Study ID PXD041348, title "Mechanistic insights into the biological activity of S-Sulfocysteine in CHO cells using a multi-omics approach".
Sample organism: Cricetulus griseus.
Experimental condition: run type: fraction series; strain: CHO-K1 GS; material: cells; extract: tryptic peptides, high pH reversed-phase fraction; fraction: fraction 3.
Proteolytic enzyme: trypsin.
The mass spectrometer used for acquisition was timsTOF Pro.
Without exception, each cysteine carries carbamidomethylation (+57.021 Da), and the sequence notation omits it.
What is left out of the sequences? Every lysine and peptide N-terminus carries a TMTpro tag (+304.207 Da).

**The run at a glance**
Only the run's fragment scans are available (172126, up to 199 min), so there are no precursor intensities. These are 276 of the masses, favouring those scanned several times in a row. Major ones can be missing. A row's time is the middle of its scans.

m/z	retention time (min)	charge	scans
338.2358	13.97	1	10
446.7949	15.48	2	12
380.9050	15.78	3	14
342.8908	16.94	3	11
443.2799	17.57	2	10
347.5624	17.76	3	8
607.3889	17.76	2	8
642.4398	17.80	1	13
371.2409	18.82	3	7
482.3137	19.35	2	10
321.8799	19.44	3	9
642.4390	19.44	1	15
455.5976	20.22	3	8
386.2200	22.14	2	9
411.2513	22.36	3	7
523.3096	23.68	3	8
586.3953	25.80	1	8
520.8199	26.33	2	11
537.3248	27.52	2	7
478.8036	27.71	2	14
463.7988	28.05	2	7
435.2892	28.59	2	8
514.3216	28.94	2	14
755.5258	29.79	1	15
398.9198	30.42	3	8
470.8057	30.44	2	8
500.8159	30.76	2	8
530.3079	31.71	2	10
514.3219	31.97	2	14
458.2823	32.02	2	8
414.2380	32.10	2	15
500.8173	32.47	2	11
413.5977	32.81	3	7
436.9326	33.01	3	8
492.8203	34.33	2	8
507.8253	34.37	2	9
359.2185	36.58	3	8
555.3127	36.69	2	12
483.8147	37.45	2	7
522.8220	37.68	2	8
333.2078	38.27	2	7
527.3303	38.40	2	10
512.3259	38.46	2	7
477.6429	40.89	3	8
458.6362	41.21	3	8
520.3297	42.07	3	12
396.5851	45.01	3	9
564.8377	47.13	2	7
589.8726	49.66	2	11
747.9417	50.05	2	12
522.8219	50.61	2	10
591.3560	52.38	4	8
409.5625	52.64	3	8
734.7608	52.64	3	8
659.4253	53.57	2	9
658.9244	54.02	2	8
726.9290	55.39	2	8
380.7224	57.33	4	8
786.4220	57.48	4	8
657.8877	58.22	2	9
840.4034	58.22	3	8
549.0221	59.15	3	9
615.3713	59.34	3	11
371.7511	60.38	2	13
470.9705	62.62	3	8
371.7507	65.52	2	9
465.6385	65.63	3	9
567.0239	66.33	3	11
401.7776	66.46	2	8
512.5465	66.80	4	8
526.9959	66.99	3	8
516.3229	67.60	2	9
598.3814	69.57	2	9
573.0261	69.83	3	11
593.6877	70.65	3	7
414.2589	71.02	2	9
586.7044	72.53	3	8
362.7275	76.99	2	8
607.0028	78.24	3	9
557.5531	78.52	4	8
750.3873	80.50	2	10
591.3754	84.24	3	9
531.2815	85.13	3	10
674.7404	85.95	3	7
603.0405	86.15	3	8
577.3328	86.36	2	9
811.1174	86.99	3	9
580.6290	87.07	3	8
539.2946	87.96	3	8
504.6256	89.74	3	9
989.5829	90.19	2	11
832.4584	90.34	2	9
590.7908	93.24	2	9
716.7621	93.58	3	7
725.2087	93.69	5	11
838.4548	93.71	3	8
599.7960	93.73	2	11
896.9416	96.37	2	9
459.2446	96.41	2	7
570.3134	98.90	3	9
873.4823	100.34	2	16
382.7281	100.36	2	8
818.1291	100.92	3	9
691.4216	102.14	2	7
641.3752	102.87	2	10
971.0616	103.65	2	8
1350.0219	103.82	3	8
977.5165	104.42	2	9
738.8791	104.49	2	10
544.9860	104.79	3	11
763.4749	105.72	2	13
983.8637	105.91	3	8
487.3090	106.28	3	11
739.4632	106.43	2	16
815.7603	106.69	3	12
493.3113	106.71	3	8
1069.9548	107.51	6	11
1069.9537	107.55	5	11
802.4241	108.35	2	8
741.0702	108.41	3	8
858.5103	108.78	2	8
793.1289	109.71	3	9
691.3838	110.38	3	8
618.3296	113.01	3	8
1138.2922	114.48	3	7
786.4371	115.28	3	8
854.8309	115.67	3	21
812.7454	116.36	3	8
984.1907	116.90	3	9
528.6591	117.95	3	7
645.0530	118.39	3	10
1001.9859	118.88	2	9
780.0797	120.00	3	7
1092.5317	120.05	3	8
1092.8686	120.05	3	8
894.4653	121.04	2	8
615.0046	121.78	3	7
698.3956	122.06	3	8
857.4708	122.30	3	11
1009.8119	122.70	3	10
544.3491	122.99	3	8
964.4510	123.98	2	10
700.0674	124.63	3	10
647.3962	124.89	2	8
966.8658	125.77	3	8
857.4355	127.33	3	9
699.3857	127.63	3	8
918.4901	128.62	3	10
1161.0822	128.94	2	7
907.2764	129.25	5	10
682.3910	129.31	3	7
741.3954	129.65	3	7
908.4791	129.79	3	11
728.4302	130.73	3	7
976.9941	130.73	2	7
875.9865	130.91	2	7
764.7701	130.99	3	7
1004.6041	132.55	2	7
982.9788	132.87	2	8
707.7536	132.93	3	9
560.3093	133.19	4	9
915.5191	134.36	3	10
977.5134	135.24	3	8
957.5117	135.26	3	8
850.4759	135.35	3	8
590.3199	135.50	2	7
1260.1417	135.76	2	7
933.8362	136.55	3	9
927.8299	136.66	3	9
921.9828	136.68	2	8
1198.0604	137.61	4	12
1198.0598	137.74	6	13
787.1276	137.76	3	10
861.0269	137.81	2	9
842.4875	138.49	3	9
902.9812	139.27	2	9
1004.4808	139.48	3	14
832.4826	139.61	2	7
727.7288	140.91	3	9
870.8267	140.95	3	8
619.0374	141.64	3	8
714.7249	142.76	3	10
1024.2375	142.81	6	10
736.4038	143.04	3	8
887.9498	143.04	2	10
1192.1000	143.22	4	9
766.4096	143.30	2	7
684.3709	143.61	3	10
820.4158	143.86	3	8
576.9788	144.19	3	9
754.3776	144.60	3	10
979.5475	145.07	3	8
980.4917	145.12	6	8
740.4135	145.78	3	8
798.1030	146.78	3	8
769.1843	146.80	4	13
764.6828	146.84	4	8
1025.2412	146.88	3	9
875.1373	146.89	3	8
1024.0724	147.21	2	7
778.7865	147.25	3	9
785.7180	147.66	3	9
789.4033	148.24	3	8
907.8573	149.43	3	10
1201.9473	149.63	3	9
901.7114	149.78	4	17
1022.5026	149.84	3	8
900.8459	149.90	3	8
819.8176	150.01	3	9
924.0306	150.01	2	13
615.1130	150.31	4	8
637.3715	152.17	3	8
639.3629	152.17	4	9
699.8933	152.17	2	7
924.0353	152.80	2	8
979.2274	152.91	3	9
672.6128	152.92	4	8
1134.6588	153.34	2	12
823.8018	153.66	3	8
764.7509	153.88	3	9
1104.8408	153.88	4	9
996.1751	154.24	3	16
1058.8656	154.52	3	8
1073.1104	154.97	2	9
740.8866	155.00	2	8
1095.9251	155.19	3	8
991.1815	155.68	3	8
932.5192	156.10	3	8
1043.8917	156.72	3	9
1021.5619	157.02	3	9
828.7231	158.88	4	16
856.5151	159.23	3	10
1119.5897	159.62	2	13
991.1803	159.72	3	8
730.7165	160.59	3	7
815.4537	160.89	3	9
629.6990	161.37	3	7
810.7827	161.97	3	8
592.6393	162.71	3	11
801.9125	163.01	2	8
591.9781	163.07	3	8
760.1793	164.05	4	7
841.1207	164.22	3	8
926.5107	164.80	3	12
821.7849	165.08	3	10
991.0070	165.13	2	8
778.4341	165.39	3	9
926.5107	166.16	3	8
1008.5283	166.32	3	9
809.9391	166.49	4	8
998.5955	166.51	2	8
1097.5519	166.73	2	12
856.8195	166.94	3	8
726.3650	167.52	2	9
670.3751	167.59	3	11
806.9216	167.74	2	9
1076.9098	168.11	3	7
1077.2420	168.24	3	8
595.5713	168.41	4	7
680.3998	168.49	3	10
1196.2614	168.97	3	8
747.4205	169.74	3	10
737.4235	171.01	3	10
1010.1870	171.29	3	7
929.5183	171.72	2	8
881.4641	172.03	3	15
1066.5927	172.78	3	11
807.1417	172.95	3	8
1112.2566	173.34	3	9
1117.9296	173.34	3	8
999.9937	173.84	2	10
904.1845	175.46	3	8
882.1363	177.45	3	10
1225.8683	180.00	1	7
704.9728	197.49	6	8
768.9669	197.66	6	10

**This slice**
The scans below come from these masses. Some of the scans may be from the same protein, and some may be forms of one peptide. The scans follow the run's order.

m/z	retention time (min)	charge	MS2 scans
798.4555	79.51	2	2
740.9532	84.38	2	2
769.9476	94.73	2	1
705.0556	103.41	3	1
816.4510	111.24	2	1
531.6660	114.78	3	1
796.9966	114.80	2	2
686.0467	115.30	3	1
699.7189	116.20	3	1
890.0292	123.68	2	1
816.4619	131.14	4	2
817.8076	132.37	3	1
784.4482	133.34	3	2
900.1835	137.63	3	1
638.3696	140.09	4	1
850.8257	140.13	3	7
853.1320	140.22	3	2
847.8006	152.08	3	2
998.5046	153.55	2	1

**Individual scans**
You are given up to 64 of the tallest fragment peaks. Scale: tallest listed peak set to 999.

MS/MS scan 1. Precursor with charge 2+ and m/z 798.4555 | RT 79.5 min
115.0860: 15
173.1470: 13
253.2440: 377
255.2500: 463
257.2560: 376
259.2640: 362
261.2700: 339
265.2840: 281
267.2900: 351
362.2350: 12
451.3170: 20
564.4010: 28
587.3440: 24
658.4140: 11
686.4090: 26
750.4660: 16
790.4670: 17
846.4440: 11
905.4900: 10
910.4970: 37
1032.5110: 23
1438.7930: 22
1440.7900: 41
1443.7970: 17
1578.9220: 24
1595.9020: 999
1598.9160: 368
Labelled peaks: y1 +K 451.3170; y2 +L 564.4010; y4 +GE 750.4660; y5 +C 910.4970; b1 +G 362.2350; b3 +PQ 587.3440; b4 +V 686.4090; b5 +C 846.4440; b7 +GE 1032.5110; a4 658.4140; prec 1595.9020
Proposed peptide: GPQVCGELK
P(correct): 90%

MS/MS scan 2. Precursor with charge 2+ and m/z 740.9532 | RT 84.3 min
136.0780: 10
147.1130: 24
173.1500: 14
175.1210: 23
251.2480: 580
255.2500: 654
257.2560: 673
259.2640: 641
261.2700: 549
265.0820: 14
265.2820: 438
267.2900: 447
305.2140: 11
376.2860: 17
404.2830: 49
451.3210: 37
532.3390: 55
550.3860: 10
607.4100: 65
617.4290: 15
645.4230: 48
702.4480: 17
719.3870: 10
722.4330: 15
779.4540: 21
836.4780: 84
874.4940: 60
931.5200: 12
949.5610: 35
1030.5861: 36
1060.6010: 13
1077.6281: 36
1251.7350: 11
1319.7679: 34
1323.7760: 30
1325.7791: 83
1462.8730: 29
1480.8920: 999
Labelled peaks: y1 +K 451.3210; y2 +V 550.3860; y3 +G 607.4100; y4 +D 722.4330; y5 +G 779.4540; y6 +G 836.4780; y7 +I 949.5610; y8 +Q 1077.6281; b1 +V 404.2830; b2 +Q 532.3390; b3 +I 645.4230; b4 +G 702.4480; b6 +GD 874.4940; b7 +G 931.5200; b8 +V 1030.5861; y8-17 1060.6010; a1 376.2860; a3 617.4290; prec 1480.8920; tag ion 305.2140
Proposed peptide: VQIGGDGVK
P(correct): 90%

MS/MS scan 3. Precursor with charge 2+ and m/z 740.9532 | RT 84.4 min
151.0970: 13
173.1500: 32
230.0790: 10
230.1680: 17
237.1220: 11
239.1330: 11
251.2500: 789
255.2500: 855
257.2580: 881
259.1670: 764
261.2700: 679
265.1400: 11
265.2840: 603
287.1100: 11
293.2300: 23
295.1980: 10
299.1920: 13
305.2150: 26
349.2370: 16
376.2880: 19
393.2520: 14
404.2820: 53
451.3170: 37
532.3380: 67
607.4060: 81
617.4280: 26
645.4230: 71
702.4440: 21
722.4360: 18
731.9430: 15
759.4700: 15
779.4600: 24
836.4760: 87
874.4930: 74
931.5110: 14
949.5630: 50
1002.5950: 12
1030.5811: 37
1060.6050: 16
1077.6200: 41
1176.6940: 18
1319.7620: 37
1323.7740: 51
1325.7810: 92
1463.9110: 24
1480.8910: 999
Same precursor as scan 2 and at about the same time. Shared peaks include that scan's b8, y1, y3, y4, y5, y6, y7 and y8.
Labelled peaks: y1 +K 451.3170; y3 +GV 607.4060; y4 +D 722.4360; y5 +G 779.4600; y6 +G 836.4760; y7 +I 949.5630; y8 +Q 1077.6200; b1 +V 404.2820; b2 +Q 532.3380; b3 +I 645.4230; b4 +G 702.4440; b5 +G 759.4700; b6 +D 874.4930; b7 +G 931.5110; b8 +V 1030.5811; y8-17 1060.6050; a1 376.2880; a3 617.4280; prec-18(2+) 731.9430; prec 1480.8910; tag ion 305.2150
Proposed peptide: VQIGGDGVK
P(correct): 90%

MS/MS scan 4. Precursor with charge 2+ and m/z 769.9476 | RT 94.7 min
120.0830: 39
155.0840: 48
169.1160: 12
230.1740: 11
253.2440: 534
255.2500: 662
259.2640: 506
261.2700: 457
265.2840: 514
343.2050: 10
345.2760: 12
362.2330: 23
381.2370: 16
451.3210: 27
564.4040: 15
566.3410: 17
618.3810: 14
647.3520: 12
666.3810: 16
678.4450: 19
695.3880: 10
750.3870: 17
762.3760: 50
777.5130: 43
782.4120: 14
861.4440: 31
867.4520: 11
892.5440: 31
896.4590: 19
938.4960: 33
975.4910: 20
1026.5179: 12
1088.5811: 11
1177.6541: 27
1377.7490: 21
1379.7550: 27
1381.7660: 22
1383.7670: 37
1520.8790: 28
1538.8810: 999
Labelled peaks: y1 +K 451.3210; y2 +L 564.4040; y3 +N 678.4450; y4 +V 777.5130; y5 +D 892.5440; y8 +PGM 1177.6541; b1 +G 362.2330; b4 +PGM 647.3520; b5 +D 762.3760; b6 +V 861.4440; b7 +N 975.4910; b8 +L 1088.5811; prec 1538.8810
Proposed peptide: GPGMDVNLK
P(correct): 90%
Likely interfering peptide: TCTTVAFTQVNSEDK/3 at m/z 770.40, with y3 695.3880; b5 867.4520; y5 896.4590; b6 938.4960

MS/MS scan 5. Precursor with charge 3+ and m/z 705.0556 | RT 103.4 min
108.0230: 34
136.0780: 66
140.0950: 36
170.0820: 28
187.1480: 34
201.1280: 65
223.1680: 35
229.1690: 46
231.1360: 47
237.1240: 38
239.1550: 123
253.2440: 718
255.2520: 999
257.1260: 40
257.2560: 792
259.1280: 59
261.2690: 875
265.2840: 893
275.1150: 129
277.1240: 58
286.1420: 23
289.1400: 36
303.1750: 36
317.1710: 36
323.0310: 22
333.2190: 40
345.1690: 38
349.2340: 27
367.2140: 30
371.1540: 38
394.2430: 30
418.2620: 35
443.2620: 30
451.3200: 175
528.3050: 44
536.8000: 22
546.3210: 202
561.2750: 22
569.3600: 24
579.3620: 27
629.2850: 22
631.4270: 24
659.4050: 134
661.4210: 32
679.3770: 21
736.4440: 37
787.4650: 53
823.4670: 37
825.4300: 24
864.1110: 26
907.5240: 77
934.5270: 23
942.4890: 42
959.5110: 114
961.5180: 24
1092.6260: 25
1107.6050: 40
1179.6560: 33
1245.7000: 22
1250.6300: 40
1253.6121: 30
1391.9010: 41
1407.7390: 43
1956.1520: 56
Labelled peaks: y1 +K 451.3200; b3 +GPS 546.3210; b4 +L 659.4050; b5 +Q 787.4650; b7 +GD 959.5110; y3-18 661.4210; b3-18 528.3050; b7-17 942.4890
Proposed peptide: GPSLQGDLAM[+15.9949]SGDIK
P(correct): 90%

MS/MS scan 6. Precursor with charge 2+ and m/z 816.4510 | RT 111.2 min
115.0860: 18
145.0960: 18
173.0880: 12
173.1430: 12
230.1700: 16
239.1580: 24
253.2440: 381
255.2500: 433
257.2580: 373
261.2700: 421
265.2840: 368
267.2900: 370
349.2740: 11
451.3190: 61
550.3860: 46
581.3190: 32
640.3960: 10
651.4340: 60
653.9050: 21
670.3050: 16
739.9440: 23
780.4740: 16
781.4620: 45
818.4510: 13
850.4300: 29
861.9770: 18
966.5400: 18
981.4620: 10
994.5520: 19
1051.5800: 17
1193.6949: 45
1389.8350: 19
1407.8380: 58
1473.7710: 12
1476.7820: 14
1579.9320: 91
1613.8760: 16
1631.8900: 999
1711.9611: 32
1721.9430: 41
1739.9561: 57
Labelled peaks: y1 +K 451.3190; y3 +SL 651.4340; y6 +PDM 994.5520; y7 +G 1051.5800; b2 +FE 581.3190; b5 +GPD 850.4300; b6 +M 981.4620; prec 1631.8900
Proposed peptide: FEGPDMSLK
P(correct): 90%

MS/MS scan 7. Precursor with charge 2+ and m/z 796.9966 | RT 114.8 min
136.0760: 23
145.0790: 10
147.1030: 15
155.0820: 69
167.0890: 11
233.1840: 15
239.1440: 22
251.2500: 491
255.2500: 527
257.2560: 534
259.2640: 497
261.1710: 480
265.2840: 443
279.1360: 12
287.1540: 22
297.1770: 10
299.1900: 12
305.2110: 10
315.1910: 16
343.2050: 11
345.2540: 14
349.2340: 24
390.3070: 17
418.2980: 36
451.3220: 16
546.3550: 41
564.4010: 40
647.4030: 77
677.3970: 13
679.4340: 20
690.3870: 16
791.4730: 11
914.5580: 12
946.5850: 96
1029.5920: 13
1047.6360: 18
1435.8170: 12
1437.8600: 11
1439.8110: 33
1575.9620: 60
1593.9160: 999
Labelled peaks: y1 +K 451.3220; y2 +L 564.4010; y3 +D 679.4340; y6 +PGL 946.5850; y7 +T 1047.6360; b1 +L 418.2980; b2 +Q 546.3550; b3 +T 647.4030; b6 +PGL 914.5580; b7 +D 1029.5920; a1 390.3070
Proposed peptide: LQTPGLDLK
P(correct): 90%

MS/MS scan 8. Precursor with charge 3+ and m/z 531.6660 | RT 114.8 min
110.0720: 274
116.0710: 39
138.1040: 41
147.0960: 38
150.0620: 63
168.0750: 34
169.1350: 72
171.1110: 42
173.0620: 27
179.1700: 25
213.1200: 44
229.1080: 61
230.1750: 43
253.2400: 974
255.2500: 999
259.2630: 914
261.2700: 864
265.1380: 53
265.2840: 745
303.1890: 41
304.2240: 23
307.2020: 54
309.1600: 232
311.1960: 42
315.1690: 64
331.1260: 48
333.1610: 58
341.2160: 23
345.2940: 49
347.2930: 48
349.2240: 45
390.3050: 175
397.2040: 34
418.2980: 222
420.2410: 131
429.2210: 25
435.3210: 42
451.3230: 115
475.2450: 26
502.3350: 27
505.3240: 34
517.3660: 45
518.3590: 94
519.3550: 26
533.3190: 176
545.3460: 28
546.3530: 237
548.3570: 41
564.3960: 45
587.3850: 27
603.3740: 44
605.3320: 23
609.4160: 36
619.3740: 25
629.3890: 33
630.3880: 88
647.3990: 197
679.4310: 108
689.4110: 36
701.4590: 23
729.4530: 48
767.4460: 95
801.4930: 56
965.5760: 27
Same neutral mass as scan 7, at another charge and at about the same time. The peaks in common include scan 7's b1, b2, b3, y1, y2 and y3.
Labelled peaks: y1 +K 451.3230; y2 +L 564.3960; y3 +D 679.4310; b1 +L 418.2980; b2 +Q 546.3530; b3 +T 647.3990; b5 +PG 801.4930; b3-18 629.3890; b3-17 630.3880; a1 390.3050; a2 518.3590
Proposed peptide: LQTPGLDLK
P(correct): 99%

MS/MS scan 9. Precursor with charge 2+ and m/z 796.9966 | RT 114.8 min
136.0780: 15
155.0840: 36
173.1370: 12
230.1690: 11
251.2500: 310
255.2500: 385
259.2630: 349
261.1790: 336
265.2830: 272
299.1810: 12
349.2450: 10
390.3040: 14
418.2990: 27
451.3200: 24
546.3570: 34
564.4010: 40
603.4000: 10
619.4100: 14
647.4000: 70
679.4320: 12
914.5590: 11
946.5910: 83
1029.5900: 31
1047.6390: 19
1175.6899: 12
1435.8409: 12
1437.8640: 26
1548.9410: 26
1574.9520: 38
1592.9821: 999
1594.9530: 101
Same precursor as scan 7 and at about the same time. The peaks in common include that scan's b3, b6, b7, y1, y2, y3, y6 and y7.
Labelled peaks: y1 +K 451.3200; y2 +L 564.4010; y3 +D 679.4320; y6 +PGL 946.5910; y7 +T 1047.6390; y8 +Q 1175.6899; b1 +L 418.2990; b2 +Q 546.3570; b3 +T 647.4000; b6 +PGL 914.5590; b7 +D 1029.5900; a1 390.3040; a3 619.4100; prec 1592.9821
Proposed peptide: LQTPGLDLK
P(correct): 90%

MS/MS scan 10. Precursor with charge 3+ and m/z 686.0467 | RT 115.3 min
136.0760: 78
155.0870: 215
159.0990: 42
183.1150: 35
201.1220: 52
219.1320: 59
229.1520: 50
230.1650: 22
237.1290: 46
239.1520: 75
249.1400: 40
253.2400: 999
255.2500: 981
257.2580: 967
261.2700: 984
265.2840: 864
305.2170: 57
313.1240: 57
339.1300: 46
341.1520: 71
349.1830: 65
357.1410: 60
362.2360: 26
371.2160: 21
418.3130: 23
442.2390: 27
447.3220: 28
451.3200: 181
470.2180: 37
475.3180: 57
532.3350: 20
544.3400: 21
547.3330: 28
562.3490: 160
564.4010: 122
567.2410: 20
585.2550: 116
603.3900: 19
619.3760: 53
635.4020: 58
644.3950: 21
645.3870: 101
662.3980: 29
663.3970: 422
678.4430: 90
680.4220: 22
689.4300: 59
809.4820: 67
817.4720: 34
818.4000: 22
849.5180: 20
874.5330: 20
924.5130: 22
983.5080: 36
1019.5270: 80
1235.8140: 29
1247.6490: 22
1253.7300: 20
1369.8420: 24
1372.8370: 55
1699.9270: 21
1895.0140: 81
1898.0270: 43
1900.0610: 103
Labelled peaks: y1 +K 451.3200; y2 +I 564.4010; y3 +N 678.4430; y4 +M 809.4820; y5 +D 924.5130; b1 +G 362.2360; b2 +I 475.3180; b3 +S 562.3490; b4 +T 663.3970; b6 +PG 817.4720; b8 +SD 1019.5270; b10 +LD 1247.6490; b3-18 544.3400; b4-18 645.3870; a2 447.3220; a4 635.4020
Proposed peptide: GISTPGSDLDMNIK
P(correct): 99%

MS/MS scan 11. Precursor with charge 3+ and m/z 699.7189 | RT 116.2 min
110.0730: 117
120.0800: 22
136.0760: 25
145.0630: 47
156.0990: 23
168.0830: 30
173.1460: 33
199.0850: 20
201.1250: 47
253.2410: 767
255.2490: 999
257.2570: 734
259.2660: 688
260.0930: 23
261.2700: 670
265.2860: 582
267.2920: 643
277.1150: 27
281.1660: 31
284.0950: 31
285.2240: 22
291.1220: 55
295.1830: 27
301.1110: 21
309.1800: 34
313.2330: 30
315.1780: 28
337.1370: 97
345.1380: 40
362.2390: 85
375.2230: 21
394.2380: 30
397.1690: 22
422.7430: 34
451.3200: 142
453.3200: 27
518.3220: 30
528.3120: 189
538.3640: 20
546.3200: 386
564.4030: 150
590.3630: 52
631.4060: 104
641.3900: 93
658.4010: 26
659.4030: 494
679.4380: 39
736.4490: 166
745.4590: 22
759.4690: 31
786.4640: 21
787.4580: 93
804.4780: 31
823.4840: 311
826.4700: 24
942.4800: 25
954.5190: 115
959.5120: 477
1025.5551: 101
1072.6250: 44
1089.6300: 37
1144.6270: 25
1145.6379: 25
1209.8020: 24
Relative to scan 5, the neutral mass is about 16.01 Da lighter. The peaks in common include that scan's b3, b4, b5, b7 and y1.
Labelled peaks: y1 +K 451.3200; y2 +I 564.4030; y3 +D 679.4380; y4 +G 736.4490; y5 +S 823.4840; y6 +M 954.5190; y7 +A 1025.5551; b1 +G 362.2390; b3 +PS 546.3200; b4 +L 659.4030; b5 +Q 787.4580; b7 +GD 959.5120; b3-18 528.3120; b4-18 641.3900; b6-18 826.4700; b7-17 942.4800; a3 518.3220; a4 631.4060; a5 759.4690
Proposed peptide: GPSLQGDLAMSGDIK
P(correct): 99%

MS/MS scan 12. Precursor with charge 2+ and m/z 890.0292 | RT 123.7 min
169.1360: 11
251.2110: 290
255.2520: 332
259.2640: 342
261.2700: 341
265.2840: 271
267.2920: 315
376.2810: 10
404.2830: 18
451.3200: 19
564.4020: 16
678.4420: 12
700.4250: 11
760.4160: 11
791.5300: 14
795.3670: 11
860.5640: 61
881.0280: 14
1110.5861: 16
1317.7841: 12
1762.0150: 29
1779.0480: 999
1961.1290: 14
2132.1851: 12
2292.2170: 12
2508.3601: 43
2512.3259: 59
Labelled peaks: y1 +K 451.3200; y2 +L 564.4020; y3 +N 678.4420; y4 +L 791.5300; b1 +V 404.2830; b5 760.4160; prec-18(2+) 881.0280; prec 1779.0480
Proposed peptide: VSGPDLDLNLK
P(correct): 90%

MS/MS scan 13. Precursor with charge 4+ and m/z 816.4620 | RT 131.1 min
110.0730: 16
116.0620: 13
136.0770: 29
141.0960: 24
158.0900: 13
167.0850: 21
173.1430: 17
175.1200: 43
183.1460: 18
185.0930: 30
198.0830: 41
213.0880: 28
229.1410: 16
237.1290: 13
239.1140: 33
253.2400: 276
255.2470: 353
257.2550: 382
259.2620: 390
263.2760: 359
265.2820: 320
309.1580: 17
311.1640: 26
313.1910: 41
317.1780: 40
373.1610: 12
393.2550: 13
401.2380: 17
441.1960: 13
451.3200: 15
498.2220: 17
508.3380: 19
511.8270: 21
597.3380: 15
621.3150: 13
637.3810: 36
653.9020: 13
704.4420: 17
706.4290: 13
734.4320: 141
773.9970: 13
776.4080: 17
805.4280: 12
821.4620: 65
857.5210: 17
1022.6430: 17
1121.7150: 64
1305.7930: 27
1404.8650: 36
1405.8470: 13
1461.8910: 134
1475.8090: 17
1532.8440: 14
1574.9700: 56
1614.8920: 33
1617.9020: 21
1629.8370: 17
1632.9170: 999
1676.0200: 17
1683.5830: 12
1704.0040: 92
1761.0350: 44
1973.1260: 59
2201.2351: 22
Labelled peaks: y1 +K 451.3200; y2 +G 508.3380; y3 +E 637.3810; y4 +P 734.4320; y5 +S 821.4620; b4 1022.6430; b4(2+) 511.8270; b5 +V 1121.7150; b7 +PS 1305.7930; b8 +V 1404.8650; b9 +G 1461.8910; b10 +L 1574.9700; b11 +E 1704.0040; b12 +G 1761.0350; b14 +PD 1973.1260; b16 +ID 2201.2351; a11 1676.0200
Proposed peptide: IKGDVPSVGLEGPDIDLQSPEGK
P(correct): 99%

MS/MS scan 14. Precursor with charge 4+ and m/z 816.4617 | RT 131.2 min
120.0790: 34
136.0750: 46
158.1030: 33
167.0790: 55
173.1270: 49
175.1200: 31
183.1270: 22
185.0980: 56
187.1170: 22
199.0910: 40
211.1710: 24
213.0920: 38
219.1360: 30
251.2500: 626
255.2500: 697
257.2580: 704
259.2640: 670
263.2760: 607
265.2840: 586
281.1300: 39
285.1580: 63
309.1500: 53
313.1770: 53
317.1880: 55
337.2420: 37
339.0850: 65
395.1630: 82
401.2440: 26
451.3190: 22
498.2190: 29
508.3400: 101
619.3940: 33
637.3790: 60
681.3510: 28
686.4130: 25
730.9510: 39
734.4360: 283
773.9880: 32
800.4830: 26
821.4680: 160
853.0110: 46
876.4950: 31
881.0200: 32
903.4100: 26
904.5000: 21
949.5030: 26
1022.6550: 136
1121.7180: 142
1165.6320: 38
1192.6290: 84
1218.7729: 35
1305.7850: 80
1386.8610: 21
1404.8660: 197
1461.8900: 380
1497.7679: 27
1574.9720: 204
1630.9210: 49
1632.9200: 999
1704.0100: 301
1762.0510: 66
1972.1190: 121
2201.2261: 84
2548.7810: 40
The same precursor as scan 13 and at about the same time. Recurring here: scan 13's b10, b11, b16, y1, y2, y3, y4 and y5.
Labelled peaks: y1 +K 451.3190; y2 +G 508.3400; y3 +E 637.3790; y4 +P 734.4360; y5 +S 821.4680; b4 1022.6550; b5 +V 1121.7180; b6 +P 1218.7729; b8 +SV 1404.8660; b9 +G 1461.8900; b10 +L 1574.9720; b11 +E 1704.0100; b12(2+) +G 881.0200; b16 2201.2261; b8-18 1386.8610
Proposed peptide: IKGDVPSVGLEGPDIDLQSPEGK
P(correct): 99%

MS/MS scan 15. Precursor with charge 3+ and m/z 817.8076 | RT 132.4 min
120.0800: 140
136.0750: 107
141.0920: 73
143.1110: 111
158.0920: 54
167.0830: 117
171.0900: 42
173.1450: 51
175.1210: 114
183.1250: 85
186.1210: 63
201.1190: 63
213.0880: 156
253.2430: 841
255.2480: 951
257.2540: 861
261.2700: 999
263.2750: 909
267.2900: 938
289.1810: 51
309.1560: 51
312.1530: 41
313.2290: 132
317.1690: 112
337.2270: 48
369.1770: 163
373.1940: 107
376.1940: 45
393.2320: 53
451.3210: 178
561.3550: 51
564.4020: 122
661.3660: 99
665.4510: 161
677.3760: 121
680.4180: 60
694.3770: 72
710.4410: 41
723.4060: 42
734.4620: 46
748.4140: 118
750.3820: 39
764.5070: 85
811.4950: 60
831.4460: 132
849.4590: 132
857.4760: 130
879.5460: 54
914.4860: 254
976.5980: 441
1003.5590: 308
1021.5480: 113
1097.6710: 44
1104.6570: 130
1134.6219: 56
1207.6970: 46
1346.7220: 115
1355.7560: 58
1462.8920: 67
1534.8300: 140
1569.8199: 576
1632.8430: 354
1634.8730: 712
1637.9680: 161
Labelled peaks: y1 +K 451.3210; y2 +L 564.4020; y3 +T 665.4510; y5 +DV 879.5460; y6 +P 976.5980; y8 +GA 1104.6570; b4 677.3760; b5 +A 748.4140; b6 +T 849.4590; b8 +TA 1021.5480; b9 +L 1134.6219; b6-18 831.4460
Proposed peptide: SGIDATTALNVGAPDVTLK
P(correct): 90%

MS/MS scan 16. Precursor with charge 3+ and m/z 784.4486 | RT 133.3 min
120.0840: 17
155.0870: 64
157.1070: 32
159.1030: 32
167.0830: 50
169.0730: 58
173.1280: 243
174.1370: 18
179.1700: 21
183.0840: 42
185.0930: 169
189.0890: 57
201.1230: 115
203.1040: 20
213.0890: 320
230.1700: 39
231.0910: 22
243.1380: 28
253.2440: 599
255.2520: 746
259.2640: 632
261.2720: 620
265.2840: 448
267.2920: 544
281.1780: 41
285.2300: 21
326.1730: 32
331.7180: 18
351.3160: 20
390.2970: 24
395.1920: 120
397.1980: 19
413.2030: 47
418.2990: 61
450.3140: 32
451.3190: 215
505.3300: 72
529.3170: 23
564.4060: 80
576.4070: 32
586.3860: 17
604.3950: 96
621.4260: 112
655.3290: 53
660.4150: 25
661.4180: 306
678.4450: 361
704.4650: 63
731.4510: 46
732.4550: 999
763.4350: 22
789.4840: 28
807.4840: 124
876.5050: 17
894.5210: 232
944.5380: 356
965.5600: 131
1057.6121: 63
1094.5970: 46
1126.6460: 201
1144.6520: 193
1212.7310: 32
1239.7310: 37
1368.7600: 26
Labelled peaks: y1 +K 451.3190; y2 +I 564.4060; y3 +G 621.4260; y4 +G 678.4450; y5 +E 807.4840; y6 +S 894.5210; y7 +A 965.5600; y8 +E 1094.5970; b1 +I 418.2990; b2 +S 505.3300; b3 +V 604.3950; b4 +G 661.4180; b5 +A 732.4550; b7 +PD 944.5380; b8 +L 1057.6121; b9 +S 1144.6520; y5-18 789.4840; y6-18 876.5050; b3-18 586.3860; b9-18 1126.6460; b10-18 1239.7310; b11-18 1368.7600; a1 390.2970; a3 576.4070; a5 704.4650; internal LS-28 173.1280; internal LS 201.1230; internal PDL 326.1730; internal PDLS 413.2030; internal PDLSLE 655.3290
Proposed peptide: ISVGAPDLSLEASEGGIK
P(correct): 99%

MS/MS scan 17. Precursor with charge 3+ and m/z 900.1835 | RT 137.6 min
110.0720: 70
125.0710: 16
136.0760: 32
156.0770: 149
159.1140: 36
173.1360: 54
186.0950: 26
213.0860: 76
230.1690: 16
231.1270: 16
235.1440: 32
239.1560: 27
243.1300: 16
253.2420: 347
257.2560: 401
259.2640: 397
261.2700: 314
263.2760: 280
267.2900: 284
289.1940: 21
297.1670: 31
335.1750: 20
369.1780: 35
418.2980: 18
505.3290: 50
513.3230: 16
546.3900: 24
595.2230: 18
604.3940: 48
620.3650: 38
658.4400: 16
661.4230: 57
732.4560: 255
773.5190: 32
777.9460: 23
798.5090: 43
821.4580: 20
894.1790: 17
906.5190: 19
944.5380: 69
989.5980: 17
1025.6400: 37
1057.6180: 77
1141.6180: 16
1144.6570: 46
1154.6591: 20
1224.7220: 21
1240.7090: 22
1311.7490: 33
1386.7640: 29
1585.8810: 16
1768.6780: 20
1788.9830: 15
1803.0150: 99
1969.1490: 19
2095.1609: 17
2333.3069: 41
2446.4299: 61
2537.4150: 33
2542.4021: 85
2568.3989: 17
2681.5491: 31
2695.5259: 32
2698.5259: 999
Against scan 16, the neutral mass is about 347.20 Da heavier. Recurring here: that scan's b1, b2, b3, b4, b5, b7, b8 and b9. Shifted by that mass: that scan's y1 to 798.5090 (y4 here), y4 to 1025.6400 (y7 here).
Labelled peaks: y1 +H 156.0770; y4 +KLP 798.5090; y7 +GGI 1025.6400; y7(2+) 513.3230; y12(2+) 777.9460; y13(2+) +S 821.4580; y18 2095.1609; b1 +I 418.2980; b2 +S 505.3290; b3 +V 604.3940; b4 +G 661.4230; b5 +A 732.4560; b7 +PD 944.5380; b8 +L 1057.6180; b9 +S 1144.6570; b11 +LE 1386.7640; b18 2333.3069; b19 +L 2446.4299; prec-18(3+) 894.1790; prec 2698.5259; imm(H) 110.0720
Proposed peptide: ISVGAPDLSLEASEGGIKLPH
P(correct): 99%

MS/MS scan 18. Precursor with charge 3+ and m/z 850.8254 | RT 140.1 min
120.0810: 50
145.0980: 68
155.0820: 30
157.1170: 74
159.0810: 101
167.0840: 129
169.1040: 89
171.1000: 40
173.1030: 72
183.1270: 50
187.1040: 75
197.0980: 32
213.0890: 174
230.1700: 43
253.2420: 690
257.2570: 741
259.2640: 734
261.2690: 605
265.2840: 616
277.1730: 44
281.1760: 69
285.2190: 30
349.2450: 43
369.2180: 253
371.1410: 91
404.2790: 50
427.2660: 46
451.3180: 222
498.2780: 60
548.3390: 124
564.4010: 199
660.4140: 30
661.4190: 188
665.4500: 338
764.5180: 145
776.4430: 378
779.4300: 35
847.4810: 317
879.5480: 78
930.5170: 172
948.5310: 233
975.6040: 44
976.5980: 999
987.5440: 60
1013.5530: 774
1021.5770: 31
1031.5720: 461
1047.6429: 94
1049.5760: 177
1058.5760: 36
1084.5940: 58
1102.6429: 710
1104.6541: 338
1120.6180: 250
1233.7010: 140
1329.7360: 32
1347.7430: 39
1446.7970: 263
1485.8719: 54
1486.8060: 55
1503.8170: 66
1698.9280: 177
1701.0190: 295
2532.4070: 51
Against scan 15, this peptide measures about 99.05 Da heavier. The peaks in common include that scan's y1, y2, y3, y5, y6 and y8. Moved by the same mass: scan 15's b4 to 776.4430 (b5 here), b5 to 847.4810 (b6 here), b6 to 948.5310 (b7 here), b8 to 1120.6180 (b9 here), b9 to 1233.7010 (b10 here).
Labelled peaks: y1 +K 451.3180; y2 +L 564.4010; y3 +T 665.4500; y4 +V 764.5180; y5 +D 879.5480; y6 +P 976.5980; y7 +A 1047.6429; y8 +G 1104.6541; b1 +V 404.2790; b3 +SG 548.3390; b4 +I 661.4190; b5 +D 776.4430; b6 +A 847.4810; b7 +T 948.5310; b8 +T 1049.5760; b9 +A 1120.6180; b10 +L 1233.7010; b11 +N 1347.7430; b12 +V 1446.7970; b13 +G 1503.8170; y18-18(2+) 1021.5770; b7-18 930.5170; b8-18 1031.5720; b11-18 1329.7360; b13-17 1486.8060
Proposed peptide: VSGIDATTALNVGAPDVTLK
P(correct): 99%

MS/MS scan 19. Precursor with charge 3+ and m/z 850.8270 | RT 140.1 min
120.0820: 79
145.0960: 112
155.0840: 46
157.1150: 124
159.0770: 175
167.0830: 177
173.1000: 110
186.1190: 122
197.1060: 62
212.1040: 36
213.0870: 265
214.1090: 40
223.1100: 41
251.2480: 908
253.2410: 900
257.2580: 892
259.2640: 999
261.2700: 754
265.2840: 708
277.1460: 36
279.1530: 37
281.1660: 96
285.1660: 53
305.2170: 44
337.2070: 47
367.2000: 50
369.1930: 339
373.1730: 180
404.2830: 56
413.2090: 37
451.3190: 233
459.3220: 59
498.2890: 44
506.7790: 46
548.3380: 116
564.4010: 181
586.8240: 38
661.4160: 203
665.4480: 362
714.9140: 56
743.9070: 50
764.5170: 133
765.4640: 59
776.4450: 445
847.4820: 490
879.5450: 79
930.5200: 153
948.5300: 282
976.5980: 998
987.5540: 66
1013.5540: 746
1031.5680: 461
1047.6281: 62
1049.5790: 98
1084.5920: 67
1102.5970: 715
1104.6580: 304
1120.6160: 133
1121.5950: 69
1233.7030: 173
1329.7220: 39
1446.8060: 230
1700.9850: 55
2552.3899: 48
The same precursor as scan 18 and at about the same time. The peaks in common include that scan's y1, y2, y3, y4, y5, y6, y7 and y8.
Labelled peaks: y1 +K 451.3190; y2 +L 564.4010; y3 +T 665.4480; y4 +V 764.5170; y5 +D 879.5450; y6 +P 976.5980; y7 +A 1047.6281; y8 +G 1104.6580; b1 +V 404.2830; b3 +SG 548.3380; b4 +I 661.4160; b5 +D 776.4450; b6 +A 847.4820; b7 +T 948.5300; b8 +T 1049.5790; b9 +A 1120.6160; b10 +L 1233.7030; b12 +NV 1446.8060; b7-18 930.5200; b8-18 1031.5680; b9-18 1102.5970; b11-18 1329.7220; internal PD 213.0870; internal SGID 373.1730
Proposed peptide: VSGIDATTALNVGAPDVTLK
P(correct): 99%

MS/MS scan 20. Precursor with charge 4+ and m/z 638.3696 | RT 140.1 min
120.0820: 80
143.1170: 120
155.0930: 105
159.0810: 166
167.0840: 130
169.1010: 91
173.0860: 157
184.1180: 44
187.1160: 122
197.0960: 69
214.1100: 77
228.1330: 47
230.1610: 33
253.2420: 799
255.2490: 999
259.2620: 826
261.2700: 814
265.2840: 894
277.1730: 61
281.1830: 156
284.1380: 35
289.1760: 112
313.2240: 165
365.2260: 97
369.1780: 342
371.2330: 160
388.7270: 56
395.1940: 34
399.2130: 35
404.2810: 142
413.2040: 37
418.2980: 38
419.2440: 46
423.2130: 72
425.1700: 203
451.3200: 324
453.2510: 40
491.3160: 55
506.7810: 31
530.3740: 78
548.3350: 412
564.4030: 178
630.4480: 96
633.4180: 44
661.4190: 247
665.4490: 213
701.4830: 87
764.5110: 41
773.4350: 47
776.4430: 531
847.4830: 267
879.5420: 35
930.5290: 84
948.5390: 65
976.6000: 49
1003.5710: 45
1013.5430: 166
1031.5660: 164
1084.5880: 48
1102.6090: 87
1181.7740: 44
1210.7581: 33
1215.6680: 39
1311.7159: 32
The same neutral mass as scan 18, at another charge and at about the same time. The peaks in common include that scan's b6, b7, y1, y2, y3, y4, y5 and y6.
Labelled peaks: y1 +K 451.3200; y2 +L 564.4030; y3 +T 665.4490; y4 +V 764.5110; y5 +D 879.5420; y6 +P 976.6000; b1 +V 404.2810; b2 +S 491.3160; b3 +G 548.3350; b4 +I 661.4190; b5 +D 776.4430; b6 +A 847.4830; b7 +T 948.5390; b7-18 930.5290; b8-18 1031.5660; b9-18 1102.6090; internal VGA 228.1330; internal PDVT 413.2040
Proposed peptide: VSGIDATTALNVGAPDVTLK
P(correct): 99%

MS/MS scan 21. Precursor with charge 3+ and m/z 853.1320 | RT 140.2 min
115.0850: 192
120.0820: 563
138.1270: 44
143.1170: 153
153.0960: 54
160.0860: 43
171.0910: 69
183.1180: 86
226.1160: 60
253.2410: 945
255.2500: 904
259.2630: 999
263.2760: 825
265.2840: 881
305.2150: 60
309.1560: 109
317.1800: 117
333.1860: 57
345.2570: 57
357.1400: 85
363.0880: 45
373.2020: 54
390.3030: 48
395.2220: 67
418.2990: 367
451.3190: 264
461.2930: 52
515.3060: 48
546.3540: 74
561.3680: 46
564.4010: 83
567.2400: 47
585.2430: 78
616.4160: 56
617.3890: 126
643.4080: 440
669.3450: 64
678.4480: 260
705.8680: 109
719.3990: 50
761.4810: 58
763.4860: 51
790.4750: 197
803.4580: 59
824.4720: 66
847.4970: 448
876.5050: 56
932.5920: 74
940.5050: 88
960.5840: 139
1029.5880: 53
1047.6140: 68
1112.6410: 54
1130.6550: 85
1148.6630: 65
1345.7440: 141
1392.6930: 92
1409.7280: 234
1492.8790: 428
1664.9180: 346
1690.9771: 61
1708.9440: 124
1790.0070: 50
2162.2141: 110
Against scan 10, this peptide measures about 501.26 Da heavier. Recurring here: that scan's y1, y2 and y3.
Labelled peaks: y1 +K 451.3190; y2 +I 564.4010; y3 +N 678.4480; y5 +DM[+15.9949] 940.5050; y10 1409.7280; b1 +L 418.2990; b3 +PQ 643.4080; b4 +F 790.4750; b5 +G 847.4970; b6 +I 960.5840; b7 +S 1047.6140; b8 +T 1148.6630; y4-64 761.4810; y5-64 876.5050; y10-17 1392.6930; b8-18 1130.6550; a1 390.3030; a6 932.5920; internal PGSD 357.1400; imm(F) 120.0820; tag ion 305.2150
Proposed peptide: LPQFGISTPGSDLDM[+15.9949]NIK
P(correct): 99%

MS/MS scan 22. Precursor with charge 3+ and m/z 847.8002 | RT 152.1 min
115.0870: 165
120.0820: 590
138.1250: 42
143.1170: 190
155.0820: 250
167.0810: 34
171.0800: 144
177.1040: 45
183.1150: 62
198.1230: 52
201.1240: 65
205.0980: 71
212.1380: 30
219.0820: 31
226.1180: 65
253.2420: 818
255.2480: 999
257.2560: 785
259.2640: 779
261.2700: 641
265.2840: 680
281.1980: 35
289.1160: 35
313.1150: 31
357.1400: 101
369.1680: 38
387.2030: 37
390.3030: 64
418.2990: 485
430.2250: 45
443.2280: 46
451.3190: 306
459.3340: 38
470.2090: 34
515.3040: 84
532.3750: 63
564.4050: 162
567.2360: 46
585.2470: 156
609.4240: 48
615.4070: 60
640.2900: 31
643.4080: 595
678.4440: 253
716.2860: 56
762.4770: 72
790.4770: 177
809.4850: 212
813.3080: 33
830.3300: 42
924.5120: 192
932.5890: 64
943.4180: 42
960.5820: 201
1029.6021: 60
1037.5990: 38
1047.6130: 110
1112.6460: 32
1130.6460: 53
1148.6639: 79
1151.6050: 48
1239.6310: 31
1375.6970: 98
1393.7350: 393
Relative to scan 21, the neutral mass is about 16.00 Da lighter. The peaks in common include that scan's b3, b4, b6, b7, b8, y1, y2 and y3. Moved by the same mass: that scan's y5 to 924.5120, y10 to 1393.7350.
Labelled peaks: y1 +K 451.3190; y2 +I 564.4050; y3 +N 678.4440; y4 +M 809.4850; y5 +D 924.5120; y6 +L 1037.5990; y10 1393.7350; b1 +L 418.2990; b3 +PQ 643.4080; b4 +F 790.4770; b6 +GI 960.5820; b7 +S 1047.6130; b8 +T 1148.6639; b7-18 1029.6021; b8-18 1130.6460; a1 390.3030; a4 762.4770; a6 932.5890; internal PGSD 357.1400; internal PGSDLD 585.2470; imm(F) 120.0820
Proposed peptide: LPQFGISTPGSDLDMNIK
P(correct): 99%

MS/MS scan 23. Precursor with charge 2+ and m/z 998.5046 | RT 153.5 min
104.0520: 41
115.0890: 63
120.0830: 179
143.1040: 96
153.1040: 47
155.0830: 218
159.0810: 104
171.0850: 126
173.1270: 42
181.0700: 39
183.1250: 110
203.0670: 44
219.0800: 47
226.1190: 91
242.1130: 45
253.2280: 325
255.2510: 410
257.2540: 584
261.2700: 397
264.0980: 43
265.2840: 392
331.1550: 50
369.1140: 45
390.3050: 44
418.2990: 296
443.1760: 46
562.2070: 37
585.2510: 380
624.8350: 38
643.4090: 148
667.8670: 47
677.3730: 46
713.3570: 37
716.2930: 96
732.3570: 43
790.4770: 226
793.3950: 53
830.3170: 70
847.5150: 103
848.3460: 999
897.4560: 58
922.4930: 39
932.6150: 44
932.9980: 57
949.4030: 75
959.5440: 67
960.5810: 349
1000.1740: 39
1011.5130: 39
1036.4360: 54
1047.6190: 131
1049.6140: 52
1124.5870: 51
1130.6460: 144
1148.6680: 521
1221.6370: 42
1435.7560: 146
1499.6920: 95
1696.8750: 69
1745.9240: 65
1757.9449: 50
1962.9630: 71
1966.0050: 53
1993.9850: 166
Compared with scan 22, this peptide measures about 545.38 Da lighter. Recurring here: that scan's b1, b3, b4, b6, b7 and b8. Shifted by that mass: that scan's y4 to 264.0980 (y2 here), y10 to 848.3460 (y8 here).
Labelled peaks: y2 +MN 264.0980; y8 848.3460; y9 +T 949.4030; y10 +S 1036.4360; b1 +L 418.2990; b3 +PQ 643.4090; b4 +F 790.4770; b5 +G 847.5150; b6 +I 960.5810; b7 +S 1047.6190; b8 +T 1148.6680; b8-18 1130.6460; a1 390.3050; internal PGS 242.1130; internal PGSDLD 585.2510; imm(M) 104.0520; imm(F) 120.0830
Proposed peptide: LPQFGISTPGSDLDMN
P(correct): 99%

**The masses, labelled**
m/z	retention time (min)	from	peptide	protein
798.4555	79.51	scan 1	GPQVCGELK	Ahnak
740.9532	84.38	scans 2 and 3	VQIGGDGVK	Ahnak
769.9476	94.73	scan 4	GPGMDVNLK	Ahnak
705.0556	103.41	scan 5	GPSLQGDLAM[+15.9949]SGDIK	Ahnak
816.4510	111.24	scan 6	FEGPDMSLK	Ahnak
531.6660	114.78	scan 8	LQTPGLDLK	Ahnak
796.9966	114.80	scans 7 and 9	LQTPGLDLK	Ahnak
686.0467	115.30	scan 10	GISTPGSDLDMNIK	Ahnak
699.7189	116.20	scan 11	GPSLQGDLAMSGDIK	Ahnak
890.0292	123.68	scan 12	VSGPDLDLNLK	Ahnak
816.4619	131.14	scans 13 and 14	IKGDVPSVGLEGPDIDLQSPEGK	Ahnak
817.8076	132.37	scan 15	SGIDATTALNVGAPDVTLK	Ahnak
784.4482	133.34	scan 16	ISVGAPDLSLEASEGGIK	Ahnak
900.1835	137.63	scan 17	ISVGAPDLSLEASEGGIKLPH	Ahnak
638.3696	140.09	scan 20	VSGIDATTALNVGAPDVTLK	Ahnak
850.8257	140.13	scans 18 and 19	VSGIDATTALNVGAPDVTLK	Ahnak
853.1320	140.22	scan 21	LPQFGISTPGSDLDM[+15.9949]NIK	Ahnak
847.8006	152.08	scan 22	LPQFGISTPGSDLDMNIK	Ahnak
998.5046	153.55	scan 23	LPQFGISTPGSDLDMN	Ahnak

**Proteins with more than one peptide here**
- Scans 1, 2, 3, 4, 5, 6, 7, 8, 9, 10, 11, 12, 13, 14, 15, 16, 17, 18, 19, 20, 21, 22 and 23: 15 peptides of Neuroblast differentiation-associated protein AHNAK isoform X20 (Ahnak, A0A9J7GVT0). These scans cover residues 4888-4910, 4953-4961, 4977-4987, 5004-5012, 5018-5061, 5065-5085 and 5088-5123 of its 5551 residues.